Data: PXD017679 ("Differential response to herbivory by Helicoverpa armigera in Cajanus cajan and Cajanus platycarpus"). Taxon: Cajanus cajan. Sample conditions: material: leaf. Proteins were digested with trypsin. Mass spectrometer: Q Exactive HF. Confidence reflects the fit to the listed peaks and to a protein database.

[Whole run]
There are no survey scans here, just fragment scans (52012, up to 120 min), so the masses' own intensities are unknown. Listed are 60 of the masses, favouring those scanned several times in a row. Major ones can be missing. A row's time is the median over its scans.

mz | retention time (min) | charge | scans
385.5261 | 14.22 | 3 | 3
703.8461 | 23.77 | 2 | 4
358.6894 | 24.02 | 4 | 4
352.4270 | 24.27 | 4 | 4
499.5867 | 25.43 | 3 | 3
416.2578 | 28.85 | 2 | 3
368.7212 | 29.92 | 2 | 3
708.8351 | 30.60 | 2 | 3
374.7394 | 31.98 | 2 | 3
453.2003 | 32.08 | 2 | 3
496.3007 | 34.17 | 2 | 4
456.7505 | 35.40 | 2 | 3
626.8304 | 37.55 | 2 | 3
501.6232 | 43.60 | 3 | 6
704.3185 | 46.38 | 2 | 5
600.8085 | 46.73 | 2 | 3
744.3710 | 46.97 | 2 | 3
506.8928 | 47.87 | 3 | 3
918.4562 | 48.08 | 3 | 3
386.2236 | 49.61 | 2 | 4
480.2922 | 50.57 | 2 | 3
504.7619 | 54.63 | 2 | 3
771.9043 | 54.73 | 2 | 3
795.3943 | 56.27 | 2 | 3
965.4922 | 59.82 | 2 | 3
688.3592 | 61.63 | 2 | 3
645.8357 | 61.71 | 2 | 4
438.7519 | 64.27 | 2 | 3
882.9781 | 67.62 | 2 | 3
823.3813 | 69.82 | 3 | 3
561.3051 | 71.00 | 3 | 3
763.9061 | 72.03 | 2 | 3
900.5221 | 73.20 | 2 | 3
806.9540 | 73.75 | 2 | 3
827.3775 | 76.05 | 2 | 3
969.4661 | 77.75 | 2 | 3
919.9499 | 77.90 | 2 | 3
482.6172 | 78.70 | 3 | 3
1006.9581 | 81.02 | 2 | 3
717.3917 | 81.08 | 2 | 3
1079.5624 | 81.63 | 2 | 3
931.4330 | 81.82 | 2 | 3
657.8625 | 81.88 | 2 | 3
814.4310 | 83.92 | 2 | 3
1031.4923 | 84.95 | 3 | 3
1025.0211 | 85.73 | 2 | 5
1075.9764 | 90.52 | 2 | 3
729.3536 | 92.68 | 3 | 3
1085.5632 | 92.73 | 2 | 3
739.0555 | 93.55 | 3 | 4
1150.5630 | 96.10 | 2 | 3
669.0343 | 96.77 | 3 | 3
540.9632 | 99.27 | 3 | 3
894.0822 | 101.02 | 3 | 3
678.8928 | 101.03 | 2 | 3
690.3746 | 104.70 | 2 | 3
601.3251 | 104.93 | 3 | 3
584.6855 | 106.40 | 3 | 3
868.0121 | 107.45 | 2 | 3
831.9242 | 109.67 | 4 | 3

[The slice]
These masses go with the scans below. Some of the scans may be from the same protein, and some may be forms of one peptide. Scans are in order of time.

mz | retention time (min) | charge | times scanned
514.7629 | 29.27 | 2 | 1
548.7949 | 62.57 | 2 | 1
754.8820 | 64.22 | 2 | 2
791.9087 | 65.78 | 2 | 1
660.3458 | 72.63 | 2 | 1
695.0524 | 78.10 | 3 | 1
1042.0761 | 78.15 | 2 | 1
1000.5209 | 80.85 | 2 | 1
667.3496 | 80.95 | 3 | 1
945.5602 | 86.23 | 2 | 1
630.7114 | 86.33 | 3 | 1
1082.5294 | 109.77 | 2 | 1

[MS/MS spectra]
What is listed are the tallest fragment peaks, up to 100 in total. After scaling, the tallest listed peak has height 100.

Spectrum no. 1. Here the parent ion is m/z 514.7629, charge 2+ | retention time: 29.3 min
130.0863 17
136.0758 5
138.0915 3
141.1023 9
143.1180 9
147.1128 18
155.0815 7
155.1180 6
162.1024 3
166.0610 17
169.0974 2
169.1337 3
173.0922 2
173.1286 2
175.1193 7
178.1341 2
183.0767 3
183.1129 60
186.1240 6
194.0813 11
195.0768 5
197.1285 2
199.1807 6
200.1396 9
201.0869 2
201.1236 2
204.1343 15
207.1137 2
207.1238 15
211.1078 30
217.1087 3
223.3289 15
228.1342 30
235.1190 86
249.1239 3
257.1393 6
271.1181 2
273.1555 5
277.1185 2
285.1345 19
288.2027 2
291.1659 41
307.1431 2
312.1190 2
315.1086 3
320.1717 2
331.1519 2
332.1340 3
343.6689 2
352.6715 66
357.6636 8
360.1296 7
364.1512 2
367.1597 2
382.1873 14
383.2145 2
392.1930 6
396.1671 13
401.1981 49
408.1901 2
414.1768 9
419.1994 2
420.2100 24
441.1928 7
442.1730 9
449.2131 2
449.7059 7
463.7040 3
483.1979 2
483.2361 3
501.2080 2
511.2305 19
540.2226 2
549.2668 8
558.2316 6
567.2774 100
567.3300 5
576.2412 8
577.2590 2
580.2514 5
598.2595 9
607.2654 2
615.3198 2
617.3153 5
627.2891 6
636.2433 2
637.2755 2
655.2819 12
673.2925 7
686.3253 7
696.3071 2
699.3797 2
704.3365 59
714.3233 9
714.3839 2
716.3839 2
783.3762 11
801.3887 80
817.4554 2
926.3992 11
Candidates, best first:
  LNPHFESGK - very high, 99%
Protein: Enoyl reductase (ER) domain-containing protein (KK1_048339, A0A151QM47)
Peak annotations: y5 at 567.2774; internal-PH at 235.1190; y7 at 801.3887; y6++ at 352.6715; y6 at 704.3365; y7++ at 401.1981; y3 at 291.1659; b2-NH3 at 211.1078; b2 at 228.1342; y4 at 420.2100; internal-HF at 285.1345; internal-PHFE at 511.2305; y1 at 147.1128; y1-NH3 at 130.0863; y2 at 204.1343; internal-PH-CO at 207.1238; internal-PHF at 382.1873; internal-HFE-H2O at 396.1671; internal-PHFESG at 655.2819; y7-H2O at 783.3762; internal-PHFES at 598.2595; a2 at 200.1396; internal-HFE at 414.1768; y5-H2O at 549.2668; y6-H2O at 686.3253; y8-NH3++ at 449.7059; internal-HF-CO at 257.1393; y7-H2O++ at 392.1930; y2-H2O at 186.1240; y3-H2O at 273.1555; internal-FE-CO at 249.1239; internal-HFES at 501.2080; internal-FE at 277.1185; y8-H2O++ at 449.2131; internal-FES at 364.1512; y6-H2O++ at 343.6689

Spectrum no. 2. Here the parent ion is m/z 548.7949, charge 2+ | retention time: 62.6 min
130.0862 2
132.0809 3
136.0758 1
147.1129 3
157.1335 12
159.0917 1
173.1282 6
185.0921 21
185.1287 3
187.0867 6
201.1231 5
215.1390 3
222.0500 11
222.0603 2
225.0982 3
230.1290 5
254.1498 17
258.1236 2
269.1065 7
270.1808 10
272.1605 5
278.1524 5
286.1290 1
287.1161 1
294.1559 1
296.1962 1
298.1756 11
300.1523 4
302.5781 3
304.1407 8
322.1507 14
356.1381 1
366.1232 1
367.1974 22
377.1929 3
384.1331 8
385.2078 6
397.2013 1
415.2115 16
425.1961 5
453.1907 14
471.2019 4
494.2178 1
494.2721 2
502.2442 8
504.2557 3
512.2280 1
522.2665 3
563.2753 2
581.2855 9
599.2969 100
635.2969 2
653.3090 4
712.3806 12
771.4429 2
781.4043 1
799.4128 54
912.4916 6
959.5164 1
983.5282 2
Candidates, best first:
  [+42.0106]-AAISIPSHMK - very high, 99%
Protein: Enoyl reductase (ER) domain-containing protein (KK1_048339, A0A151QM47)
Peak annotations: y5 at 599.2969; y7 at 799.4128; b4-H2O at 367.1974; b2 at 185.0921; internal-AIS-H2O at 254.1498; y3 at 415.2115; internal-PSHM at 453.1907; internal-PSH at 322.1507; internal-AI-CO at 157.1335; y6 at 712.3806; b3 at 298.1756; a3 at 270.1808; y5-H2O at 581.2855; y4 at 502.2442; internal-PSH-H2O at 304.1407; internal-HM at 269.1065; y8 at 912.4916; b4 at 385.2078; internal-IS-CO at 173.1282; internal-AIS at 272.1605; y2 at 278.1524; internal-IS at 201.1231; y5++ at 300.1523; y1 at 147.1129; internal-AI at 185.1287; internal-SH at 225.0982; y1-NH3 at 130.0862; y9 at 983.5282; internal-SHM at 356.1381; y7-H2O at 781.4043; y3-H2O at 397.2013

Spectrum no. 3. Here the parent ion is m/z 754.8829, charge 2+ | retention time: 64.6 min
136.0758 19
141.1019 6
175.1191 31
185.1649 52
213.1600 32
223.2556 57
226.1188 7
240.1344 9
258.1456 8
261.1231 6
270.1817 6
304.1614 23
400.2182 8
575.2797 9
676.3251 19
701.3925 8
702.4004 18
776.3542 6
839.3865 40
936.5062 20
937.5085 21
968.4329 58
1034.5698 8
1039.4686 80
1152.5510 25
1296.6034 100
Candidates, best first:
  VIGSLAEYTAAEER - very high, 99%
Protein: Enoyl reductase (ER) domain-containing protein (KK1_048339, A0A151QM47)
Peak annotations: y12 at 1296.6034; y9 at 1039.4686; y8 at 968.4329; a2 at 185.1649; y7 at 839.3865; b2 at 213.1600; y1 at 175.1191; y10 at 1152.5510; y2 at 304.1614; y6 at 676.3251; imm Y at 136.0758; internal-IGS-H2O at 240.1344; y5 at 575.2797; internal-IGS at 258.1456; b3 at 270.1817

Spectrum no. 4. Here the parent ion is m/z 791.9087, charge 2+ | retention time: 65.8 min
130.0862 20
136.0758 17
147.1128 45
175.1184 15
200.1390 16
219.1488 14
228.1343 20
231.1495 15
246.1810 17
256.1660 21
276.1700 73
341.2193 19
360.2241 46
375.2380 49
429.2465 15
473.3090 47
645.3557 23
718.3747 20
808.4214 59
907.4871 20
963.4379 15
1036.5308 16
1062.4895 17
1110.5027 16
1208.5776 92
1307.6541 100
Candidates, best first:
  FKVGDEVYGDINVK - very high, 99%
Protein: Enoyl reductase (ER) domain-containing protein (KK1_048339, A0A151QM47)
Peak annotations: y12 at 1307.6541; y11 at 1208.5776; b2 at 276.1700; y7 at 808.4214; b3 at 375.2380; y4 at 473.3090; y3 at 360.2241; y1 at 147.1128; y6 at 645.3557; internal-IN at 228.1343; y1-NH3 at 130.0862; y8 at 907.4871; y13++ at 718.3747; imm Y at 136.0758; y2 at 246.1810; b10 at 1110.5027; internal-IN-CO at 200.1390; y9 at 1036.5308

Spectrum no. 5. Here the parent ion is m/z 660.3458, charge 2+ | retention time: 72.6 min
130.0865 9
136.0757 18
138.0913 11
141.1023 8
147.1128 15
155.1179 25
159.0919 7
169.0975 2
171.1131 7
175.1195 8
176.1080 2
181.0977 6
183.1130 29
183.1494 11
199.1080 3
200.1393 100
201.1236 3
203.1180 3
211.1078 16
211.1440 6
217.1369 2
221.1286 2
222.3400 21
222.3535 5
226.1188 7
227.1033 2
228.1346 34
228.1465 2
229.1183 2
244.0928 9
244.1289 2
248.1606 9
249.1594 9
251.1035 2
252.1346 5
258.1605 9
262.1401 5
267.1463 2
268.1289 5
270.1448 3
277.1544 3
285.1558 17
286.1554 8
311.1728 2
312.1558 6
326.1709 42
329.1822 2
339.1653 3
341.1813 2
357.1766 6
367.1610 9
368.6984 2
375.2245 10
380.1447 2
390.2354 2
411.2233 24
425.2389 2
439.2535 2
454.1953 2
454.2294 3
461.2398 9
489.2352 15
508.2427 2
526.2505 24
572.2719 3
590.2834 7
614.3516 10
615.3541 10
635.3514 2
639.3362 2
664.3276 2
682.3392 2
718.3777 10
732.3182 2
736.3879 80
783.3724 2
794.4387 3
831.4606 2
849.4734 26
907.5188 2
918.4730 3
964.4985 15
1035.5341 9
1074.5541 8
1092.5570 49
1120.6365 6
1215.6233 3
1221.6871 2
Candidates, best first:
  NLGADLPIDYTK - very high, 99%
Protein: Enoyl reductase (ER) domain-containing protein (KK1_048339, A0A151QM47)
Peak annotations: a2 at 200.1393; y6 at 736.3879; y10 at 1092.5570; internal-DLP at 326.1709; b2 at 228.1346; y7 at 849.4734; y3 at 411.2233; y4 at 526.2505; imm Y at 136.0757; b3 at 285.1558; b2-NH3 at 211.1078; y1 at 147.1128; internal-PIDY at 489.2352; y8 at 964.4985; internal-LP-CO at 183.1494; y6-H2O at 718.3777; internal-GAD at 244.0928; y2 at 248.1606; y1-NH3 at 130.0865; y9 at 1035.5341; y10-H2O at 1074.5541; internal-LG at 171.1131; internal-PIDYT at 590.2834; internal-LGAD at 357.1766; internal-LP at 211.1440; b3-NH3 at 268.1289; internal-DL-CO at 201.1236; b8 at 794.4387; b4-NH3 at 339.1653; y5 at 639.3362; internal-DL at 229.1183; internal-DLPI at 439.2535; internal-DYT at 380.1447; b7-NH3 at 664.3276; y7-H2O at 831.4606; y7++ at 425.2389; y6++ at 368.6984; b3-H2O at 267.1463; b5-NH3 at 454.1953; y4-H2O at 508.2427

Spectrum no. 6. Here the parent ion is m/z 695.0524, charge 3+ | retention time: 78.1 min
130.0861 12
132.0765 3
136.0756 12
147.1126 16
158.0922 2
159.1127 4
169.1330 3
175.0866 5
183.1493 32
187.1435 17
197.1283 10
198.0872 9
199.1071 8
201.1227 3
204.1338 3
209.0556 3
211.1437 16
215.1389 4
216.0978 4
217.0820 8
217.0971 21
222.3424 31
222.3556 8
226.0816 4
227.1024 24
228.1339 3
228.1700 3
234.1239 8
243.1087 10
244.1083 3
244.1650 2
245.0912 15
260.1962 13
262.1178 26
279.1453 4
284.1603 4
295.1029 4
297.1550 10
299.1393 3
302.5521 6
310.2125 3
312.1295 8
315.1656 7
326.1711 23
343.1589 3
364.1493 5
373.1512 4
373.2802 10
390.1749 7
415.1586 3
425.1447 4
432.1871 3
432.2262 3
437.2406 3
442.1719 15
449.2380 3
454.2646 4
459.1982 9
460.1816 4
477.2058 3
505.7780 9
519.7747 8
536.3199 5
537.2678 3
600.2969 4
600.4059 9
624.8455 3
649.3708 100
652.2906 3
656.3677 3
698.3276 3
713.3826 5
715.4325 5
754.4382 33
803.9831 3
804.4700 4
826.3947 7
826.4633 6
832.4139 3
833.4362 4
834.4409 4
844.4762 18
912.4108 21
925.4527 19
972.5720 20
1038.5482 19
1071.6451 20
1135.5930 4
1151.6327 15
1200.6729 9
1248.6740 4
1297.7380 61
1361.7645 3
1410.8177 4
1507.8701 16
Candidates, best first:
  FNQSVPLPEVKEDQVLIK - very high, 99%
Protein: Enoyl reductase (ER) domain-containing protein (KK1_048339, A0A151QM47)
Peak annotations: y11++ at 649.3708; y11 at 1297.7380; y13++ at 754.4382; internal-PL-CO at 183.1493; b2 at 262.1178; internal-PE at 227.1024; internal-PEV at 326.1711; y8 at 972.5720; y9 at 1071.6451; y7 at 844.4762; y3++ at 187.1435; internal-PL at 211.1437; y13 at 1507.8701; y1 at 147.1126; b2-NH3 at 245.0912; y2 at 260.1962; y1-NH3 at 130.0861; internal-QSV-H2O at 297.1550; y3 at 373.2802; internal-VP at 197.1283; internal-NQ at 243.1087; y10 at 1200.6729; internal-QS-H2O at 198.0872; y5 at 600.4059; b4-H2O at 459.1982; internal-PE-CO at 199.1071; a2 at 234.1239; internal-QSV at 315.1656; b3 at 390.1749; y7-H2O at 826.4633; y6 at 715.4325; y9++ at 536.3199; b3-NH3 at 373.1512; internal-QS at 216.0978; internal-SVP at 284.1603; y12 at 1410.8177; b4-NH3 at 460.1816; internal-PEVK at 454.2646; b4 at 477.2058; internal-PLPE at 437.2406; internal-QV at 228.1339; internal-VK at 228.1700; internal-VPL at 310.2125; b2-H2O at 244.1083; internal-DQV at 343.1589; internal-VP-CO at 169.1330

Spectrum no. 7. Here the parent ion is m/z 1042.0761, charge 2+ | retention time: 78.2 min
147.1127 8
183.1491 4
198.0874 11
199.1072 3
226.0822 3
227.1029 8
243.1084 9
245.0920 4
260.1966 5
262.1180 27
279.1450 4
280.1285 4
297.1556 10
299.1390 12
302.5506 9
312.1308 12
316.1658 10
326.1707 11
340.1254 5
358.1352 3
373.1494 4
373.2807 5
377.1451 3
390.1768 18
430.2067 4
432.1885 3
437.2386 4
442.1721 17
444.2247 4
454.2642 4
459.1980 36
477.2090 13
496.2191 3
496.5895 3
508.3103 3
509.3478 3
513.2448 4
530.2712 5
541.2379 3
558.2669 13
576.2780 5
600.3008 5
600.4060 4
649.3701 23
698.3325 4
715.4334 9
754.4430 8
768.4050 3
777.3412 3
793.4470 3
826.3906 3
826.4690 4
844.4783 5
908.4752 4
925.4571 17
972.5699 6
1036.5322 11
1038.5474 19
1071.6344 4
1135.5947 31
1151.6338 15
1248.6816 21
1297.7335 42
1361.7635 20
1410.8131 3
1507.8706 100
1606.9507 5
The same neutral mass as scan 6, at another charge and at about the same time. The peaks in common include scan 6's y7, y8, y9, y11, y11++, y12, y13 and y13++.
Candidates, best first:
  FNQSVPLPEVKEDQVLIK - very high, 99%
Protein: Enoyl reductase (ER) domain-containing protein (KK1_048339, A0A151QM47)
Peak annotations: y13 at 1507.8706; y11 at 1297.7335; b4-H2O at 459.1980; b2 at 262.1180; y11++ at 649.3701; b3 at 390.1768; b5-H2O at 558.2669; b4 at 477.2090; internal-PEV at 326.1707; y6 at 715.4334; internal-NQ at 243.1084; internal-PE at 227.1029; y1 at 147.1127; y13++ at 754.4430; y8 at 972.5699; y14 at 1606.9507; y2 at 260.1966; b5 at 576.2780; y7 at 844.4783; y3 at 373.2807; b3-NH3 at 373.1494; internal-PEVK at 454.2642; internal-PEVKED at 698.3325; y9 at 1071.6344; y7-H2O at 826.4690; b2-NH3 at 245.0920; y5 at 600.4060; internal-PLPE at 437.2386; y12 at 1410.8131; b7-H2O at 768.4050; internal-PE-CO at 199.1072

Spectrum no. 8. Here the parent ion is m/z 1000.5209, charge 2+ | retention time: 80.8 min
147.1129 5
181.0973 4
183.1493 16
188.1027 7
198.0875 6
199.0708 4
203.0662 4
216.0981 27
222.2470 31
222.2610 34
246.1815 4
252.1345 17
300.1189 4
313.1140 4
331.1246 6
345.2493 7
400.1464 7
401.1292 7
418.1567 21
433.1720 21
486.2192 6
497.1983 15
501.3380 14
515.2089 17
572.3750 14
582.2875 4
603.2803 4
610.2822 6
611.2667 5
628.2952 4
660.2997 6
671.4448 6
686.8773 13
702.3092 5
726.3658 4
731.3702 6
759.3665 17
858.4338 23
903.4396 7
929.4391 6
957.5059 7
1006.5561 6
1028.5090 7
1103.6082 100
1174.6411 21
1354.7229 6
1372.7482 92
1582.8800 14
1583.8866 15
Candidates, best first:
  NTDSPLPTAPGYDVAGVVVK - very high, 99%
Protein: Enoyl reductase (ER) domain-containing protein (KK1_048339, A0A151QM47)
Peak annotations: y11 at 1103.6082; y14 at 1372.7482; b2 at 216.0981; internal-PGYD at 433.1720; b4 at 418.1567; y12 at 1174.6411; b5 at 515.2089; b5-H2O at 497.1983; y16 13C at 1583.8866; y5 at 501.3380; y6 at 572.3750; y16 at 1582.8800; y14++ at 686.8773; b4-NH3 at 401.1292; y3 at 345.2493; a2 at 188.1027; b4-H2O at 400.1464; b6-H2O at 610.2822; y7 at 671.4448; y10 at 1006.5561; b3 at 331.1246; b2-H2O at 198.0875; b6-NH3 at 611.2667; y1 at 147.1129; y2 at 246.1815; internal-DS at 203.0662; internal-PGYDVA at 603.2803; b3-H2O at 313.1140; internal-DSP at 300.1189; b6 at 628.2952; b2-NH3 at 199.0708

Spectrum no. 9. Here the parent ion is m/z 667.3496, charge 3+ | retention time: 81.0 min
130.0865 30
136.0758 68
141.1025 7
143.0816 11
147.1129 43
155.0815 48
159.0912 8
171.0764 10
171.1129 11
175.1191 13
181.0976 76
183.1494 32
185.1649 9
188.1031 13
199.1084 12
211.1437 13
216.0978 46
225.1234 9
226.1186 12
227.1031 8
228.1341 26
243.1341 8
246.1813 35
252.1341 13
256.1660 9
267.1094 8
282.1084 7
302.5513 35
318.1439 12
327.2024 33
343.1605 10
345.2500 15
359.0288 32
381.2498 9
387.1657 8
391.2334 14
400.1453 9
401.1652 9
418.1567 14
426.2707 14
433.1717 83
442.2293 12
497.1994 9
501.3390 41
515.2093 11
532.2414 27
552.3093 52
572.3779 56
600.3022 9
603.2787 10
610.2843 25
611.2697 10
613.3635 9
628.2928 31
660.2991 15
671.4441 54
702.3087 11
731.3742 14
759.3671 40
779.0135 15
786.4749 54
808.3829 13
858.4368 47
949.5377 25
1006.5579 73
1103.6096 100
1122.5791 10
Same neutral mass as scan 8, at another charge and at about the same time. The peaks in common include that scan's y1, y2, y3, y5, y6, y7, y10 and y11.
Candidates, best first:
  NTDSPLPTAPGYDVAGVVVK - very high, 99%
Protein: Enoyl reductase (ER) domain-containing protein (KK1_048339, A0A151QM47)
Peak annotations: y11 at 1103.6096; internal-PGYD at 433.1717; internal-PT-H2O at 181.0976; y10 at 1006.5579; imm Y at 136.0758; y6 at 572.3779; y7 at 671.4441; y8 at 786.4749; y11++ at 552.3093; internal-PG at 155.0815; b2 at 216.0978; y1 at 147.1129; y5 at 501.3390; y2 at 246.1813; internal-VAGV at 327.2024; internal-PL-CO at 183.1494; b6 at 628.2928; y1-NH3 at 130.0865; internal-PGYDV at 532.2414; internal-VAG at 228.1341; b6-H2O at 610.2843; y9 at 949.5377; y3 at 345.2500; b4 at 418.1567; a2 at 188.1031; b8-H2O at 808.3829; internal-PL at 211.1437; internal-APG at 226.1186; internal-PGY at 318.1439; internal-PT at 199.1084; b5 at 515.2093; internal-VA at 171.1129; b6-NH3 at 611.2697; internal-DVAG at 343.1605; internal-PGYDVA at 603.2787; internal-GVV at 256.1660; b5-H2O at 497.1994; b4-H2O at 400.1453; internal-TDSP at 401.1652; a6 at 600.3022

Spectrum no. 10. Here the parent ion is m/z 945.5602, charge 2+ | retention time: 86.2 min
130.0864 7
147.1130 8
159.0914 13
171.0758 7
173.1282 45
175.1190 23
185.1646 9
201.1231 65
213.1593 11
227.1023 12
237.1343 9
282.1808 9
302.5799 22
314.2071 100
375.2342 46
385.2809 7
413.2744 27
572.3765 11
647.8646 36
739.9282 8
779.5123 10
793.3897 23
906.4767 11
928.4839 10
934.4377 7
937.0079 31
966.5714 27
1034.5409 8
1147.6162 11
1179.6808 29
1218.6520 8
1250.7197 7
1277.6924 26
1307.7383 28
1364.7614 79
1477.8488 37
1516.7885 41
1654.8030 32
Candidates, best first:
  SILVLGGAGGVGTHVIQLAK - very high, 99%
Protein: Enoyl reductase (ER) domain-containing protein (KK1_048339, A0A151QM47)
Peak annotations: b3 at 314.2071; y15 at 1364.7614; b2 at 201.1231; a2 at 173.1282; y16 at 1477.8488; y12 at 1179.6808; y14 at 1307.7383; b4 at 413.2744; y9 at 966.5714; y5 at 572.3765; internal-LV at 213.1593; internal-HV at 237.1343; internal-LV-CO at 185.1646; y1 at 147.1130; y1-NH3 at 130.0864; y13 at 1250.7197; a4 at 385.2809

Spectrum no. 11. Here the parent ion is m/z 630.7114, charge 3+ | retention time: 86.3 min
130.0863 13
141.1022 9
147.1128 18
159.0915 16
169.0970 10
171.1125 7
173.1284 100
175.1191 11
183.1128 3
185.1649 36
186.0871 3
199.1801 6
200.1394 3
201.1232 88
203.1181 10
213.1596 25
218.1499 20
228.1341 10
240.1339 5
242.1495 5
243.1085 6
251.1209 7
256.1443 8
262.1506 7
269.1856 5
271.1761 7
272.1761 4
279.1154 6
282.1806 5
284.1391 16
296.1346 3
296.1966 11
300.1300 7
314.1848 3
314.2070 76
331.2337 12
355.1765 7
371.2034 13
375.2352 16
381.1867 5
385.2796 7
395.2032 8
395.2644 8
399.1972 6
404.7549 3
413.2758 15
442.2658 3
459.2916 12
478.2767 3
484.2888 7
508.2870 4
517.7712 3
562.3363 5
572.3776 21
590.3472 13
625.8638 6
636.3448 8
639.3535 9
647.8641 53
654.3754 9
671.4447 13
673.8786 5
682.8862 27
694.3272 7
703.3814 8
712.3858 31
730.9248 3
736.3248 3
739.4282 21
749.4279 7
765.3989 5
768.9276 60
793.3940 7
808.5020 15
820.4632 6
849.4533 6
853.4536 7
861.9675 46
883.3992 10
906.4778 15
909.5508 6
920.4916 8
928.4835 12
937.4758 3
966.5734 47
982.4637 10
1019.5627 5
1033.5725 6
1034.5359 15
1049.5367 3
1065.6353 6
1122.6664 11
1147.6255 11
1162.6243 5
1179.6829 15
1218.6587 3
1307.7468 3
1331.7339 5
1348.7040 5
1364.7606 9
The same neutral mass as scan 10, in a different charge state and at about the same time. Shared peaks include that scan's b3, b4, y1, y5, y9, y12, y14 and y15.
Candidates, best first:
  SILVLGGAGGVGTHVIQLAK - very high, 99%
Protein: Enoyl reductase (ER) domain-containing protein (KK1_048339, A0A151QM47)
Peak annotations: a2 at 173.1284; b2 at 201.1232; b3 at 314.2070; y9 at 966.5734; internal-LV-CO at 185.1649; y15++ at 682.8862; internal-LV at 213.1596; y16++ at 739.4282; y5 at 572.3776; y2 at 218.1499; y1 at 147.1128; y7 at 808.5020; b4 at 413.2758; y12 at 1179.6829; y12++ at 590.3472; y1-NH3 at 130.0863; y6 at 671.4447; y4 at 459.2916; y3 at 331.2337; b3-H2O at 296.1966; y11 at 1122.6664; internal-LGG at 228.1341; y14++ at 654.3754; y15 at 1364.7606; internal-VGTH at 395.2032; b4-H2O at 395.2644; a4 at 385.2796; internal-LG at 171.1125; y10 at 1065.6353; y13++ at 625.8638; y8 at 909.5508; internal-GGAG at 243.1085; internal-IQ at 242.1495; y15-H2O++ at 673.8786; internal-GTH at 296.1346; y4-NH3 at 442.2658; y7++ at 404.7549; internal-GGA at 186.0871; internal-HVIQ at 478.2767; y2-H2O at 200.1394; y14 at 1307.7468; b2-H2O at 183.1128

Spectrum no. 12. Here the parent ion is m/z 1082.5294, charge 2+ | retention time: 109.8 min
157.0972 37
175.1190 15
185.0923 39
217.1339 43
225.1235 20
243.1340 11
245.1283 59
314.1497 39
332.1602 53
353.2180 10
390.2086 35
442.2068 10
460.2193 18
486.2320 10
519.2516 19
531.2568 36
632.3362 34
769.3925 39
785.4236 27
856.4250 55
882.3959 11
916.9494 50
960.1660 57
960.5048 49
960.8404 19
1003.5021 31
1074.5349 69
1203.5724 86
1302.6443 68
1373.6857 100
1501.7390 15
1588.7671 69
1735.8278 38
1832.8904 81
Candidates, best first:
  SPFPFSQAVEAFSHLETNR - very high, 99%
Protein: Enoyl reductase (ER) domain-containing protein (KK1_048339, A0A151QM47)
Peak annotations: y12 at 1373.6857; y10 at 1203.5724; y16 at 1832.8904; y14 at 1588.7671; y9 at 1074.5349; y11 at 1302.6443; internal-PF at 245.1283; y7 at 856.4250; b3 at 332.1602; y16++ at 916.9494; internal-PF-CO at 217.1339; b3-H2O at 314.1497; b2 at 185.0923; y6 at 769.3925; y15 at 1735.8278; a2 at 157.0972; internal-PFSQA at 531.2568; y3 at 390.2086; y5 at 632.3362; y8 at 1003.5021; internal-LE-H2O at 225.1235; y4 at 519.2516; internal-PFSQ at 460.2193; y1 at 175.1190; y13 at 1501.7390; internal-LE at 243.1340

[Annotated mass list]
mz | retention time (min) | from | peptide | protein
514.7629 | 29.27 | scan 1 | LNPHFESGK | Enoyl reductase (ER) domain-containing protein (A0A151QM47)
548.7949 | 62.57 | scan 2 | [+42.0106]-AAISIPSHMK | Enoyl reductase (ER) domain-containing protein (A0A151QM47)
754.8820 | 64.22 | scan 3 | VIGSLAEYTAAEER | Enoyl reductase (ER) domain-containing protein (A0A151QM47)
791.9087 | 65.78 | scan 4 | FKVGDEVYGDINVK | Enoyl reductase (ER) domain-containing protein (A0A151QM47)
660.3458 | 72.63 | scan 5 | NLGADLPIDYTK | Enoyl reductase (ER) domain-containing protein (A0A151QM47)
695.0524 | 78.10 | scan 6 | FNQSVPLPEVKEDQVLIK | Enoyl reductase (ER) domain-containing protein (A0A151QM47)
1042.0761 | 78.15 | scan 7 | FNQSVPLPEVKEDQVLIK | Enoyl reductase (ER) domain-containing protein (A0A151QM47)
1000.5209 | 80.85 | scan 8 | NTDSPLPTAPGYDVAGVVVK | Enoyl reductase (ER) domain-containing protein (A0A151QM47)
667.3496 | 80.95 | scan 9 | NTDSPLPTAPGYDVAGVVVK | Enoyl reductase (ER) domain-containing protein (A0A151QM47)
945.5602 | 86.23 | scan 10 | SILVLGGAGGVGTHVIQLAK | Enoyl reductase (ER) domain-containing protein (A0A151QM47)
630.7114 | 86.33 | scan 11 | SILVLGGAGGVGTHVIQLAK | Enoyl reductase (ER) domain-containing protein (A0A151QM47)
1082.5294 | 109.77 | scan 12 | SPFPFSQAVEAFSHLETNR | Enoyl reductase (ER) domain-containing protein (A0A151QM47)

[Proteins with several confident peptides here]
- Scans 1, 2, 3, 4, 5, 6, 7, 8, 9, 10, 11 and 12: 9 peptides of Enoyl reductase (ER) domain-containing protein (KK1_048339, A0A151QM47). These scans cover residues 2-11, 27-44, 64-83, 91-104, 111-124, 167-186, 208-219, 278-286 and 295-313 of its 324 residues.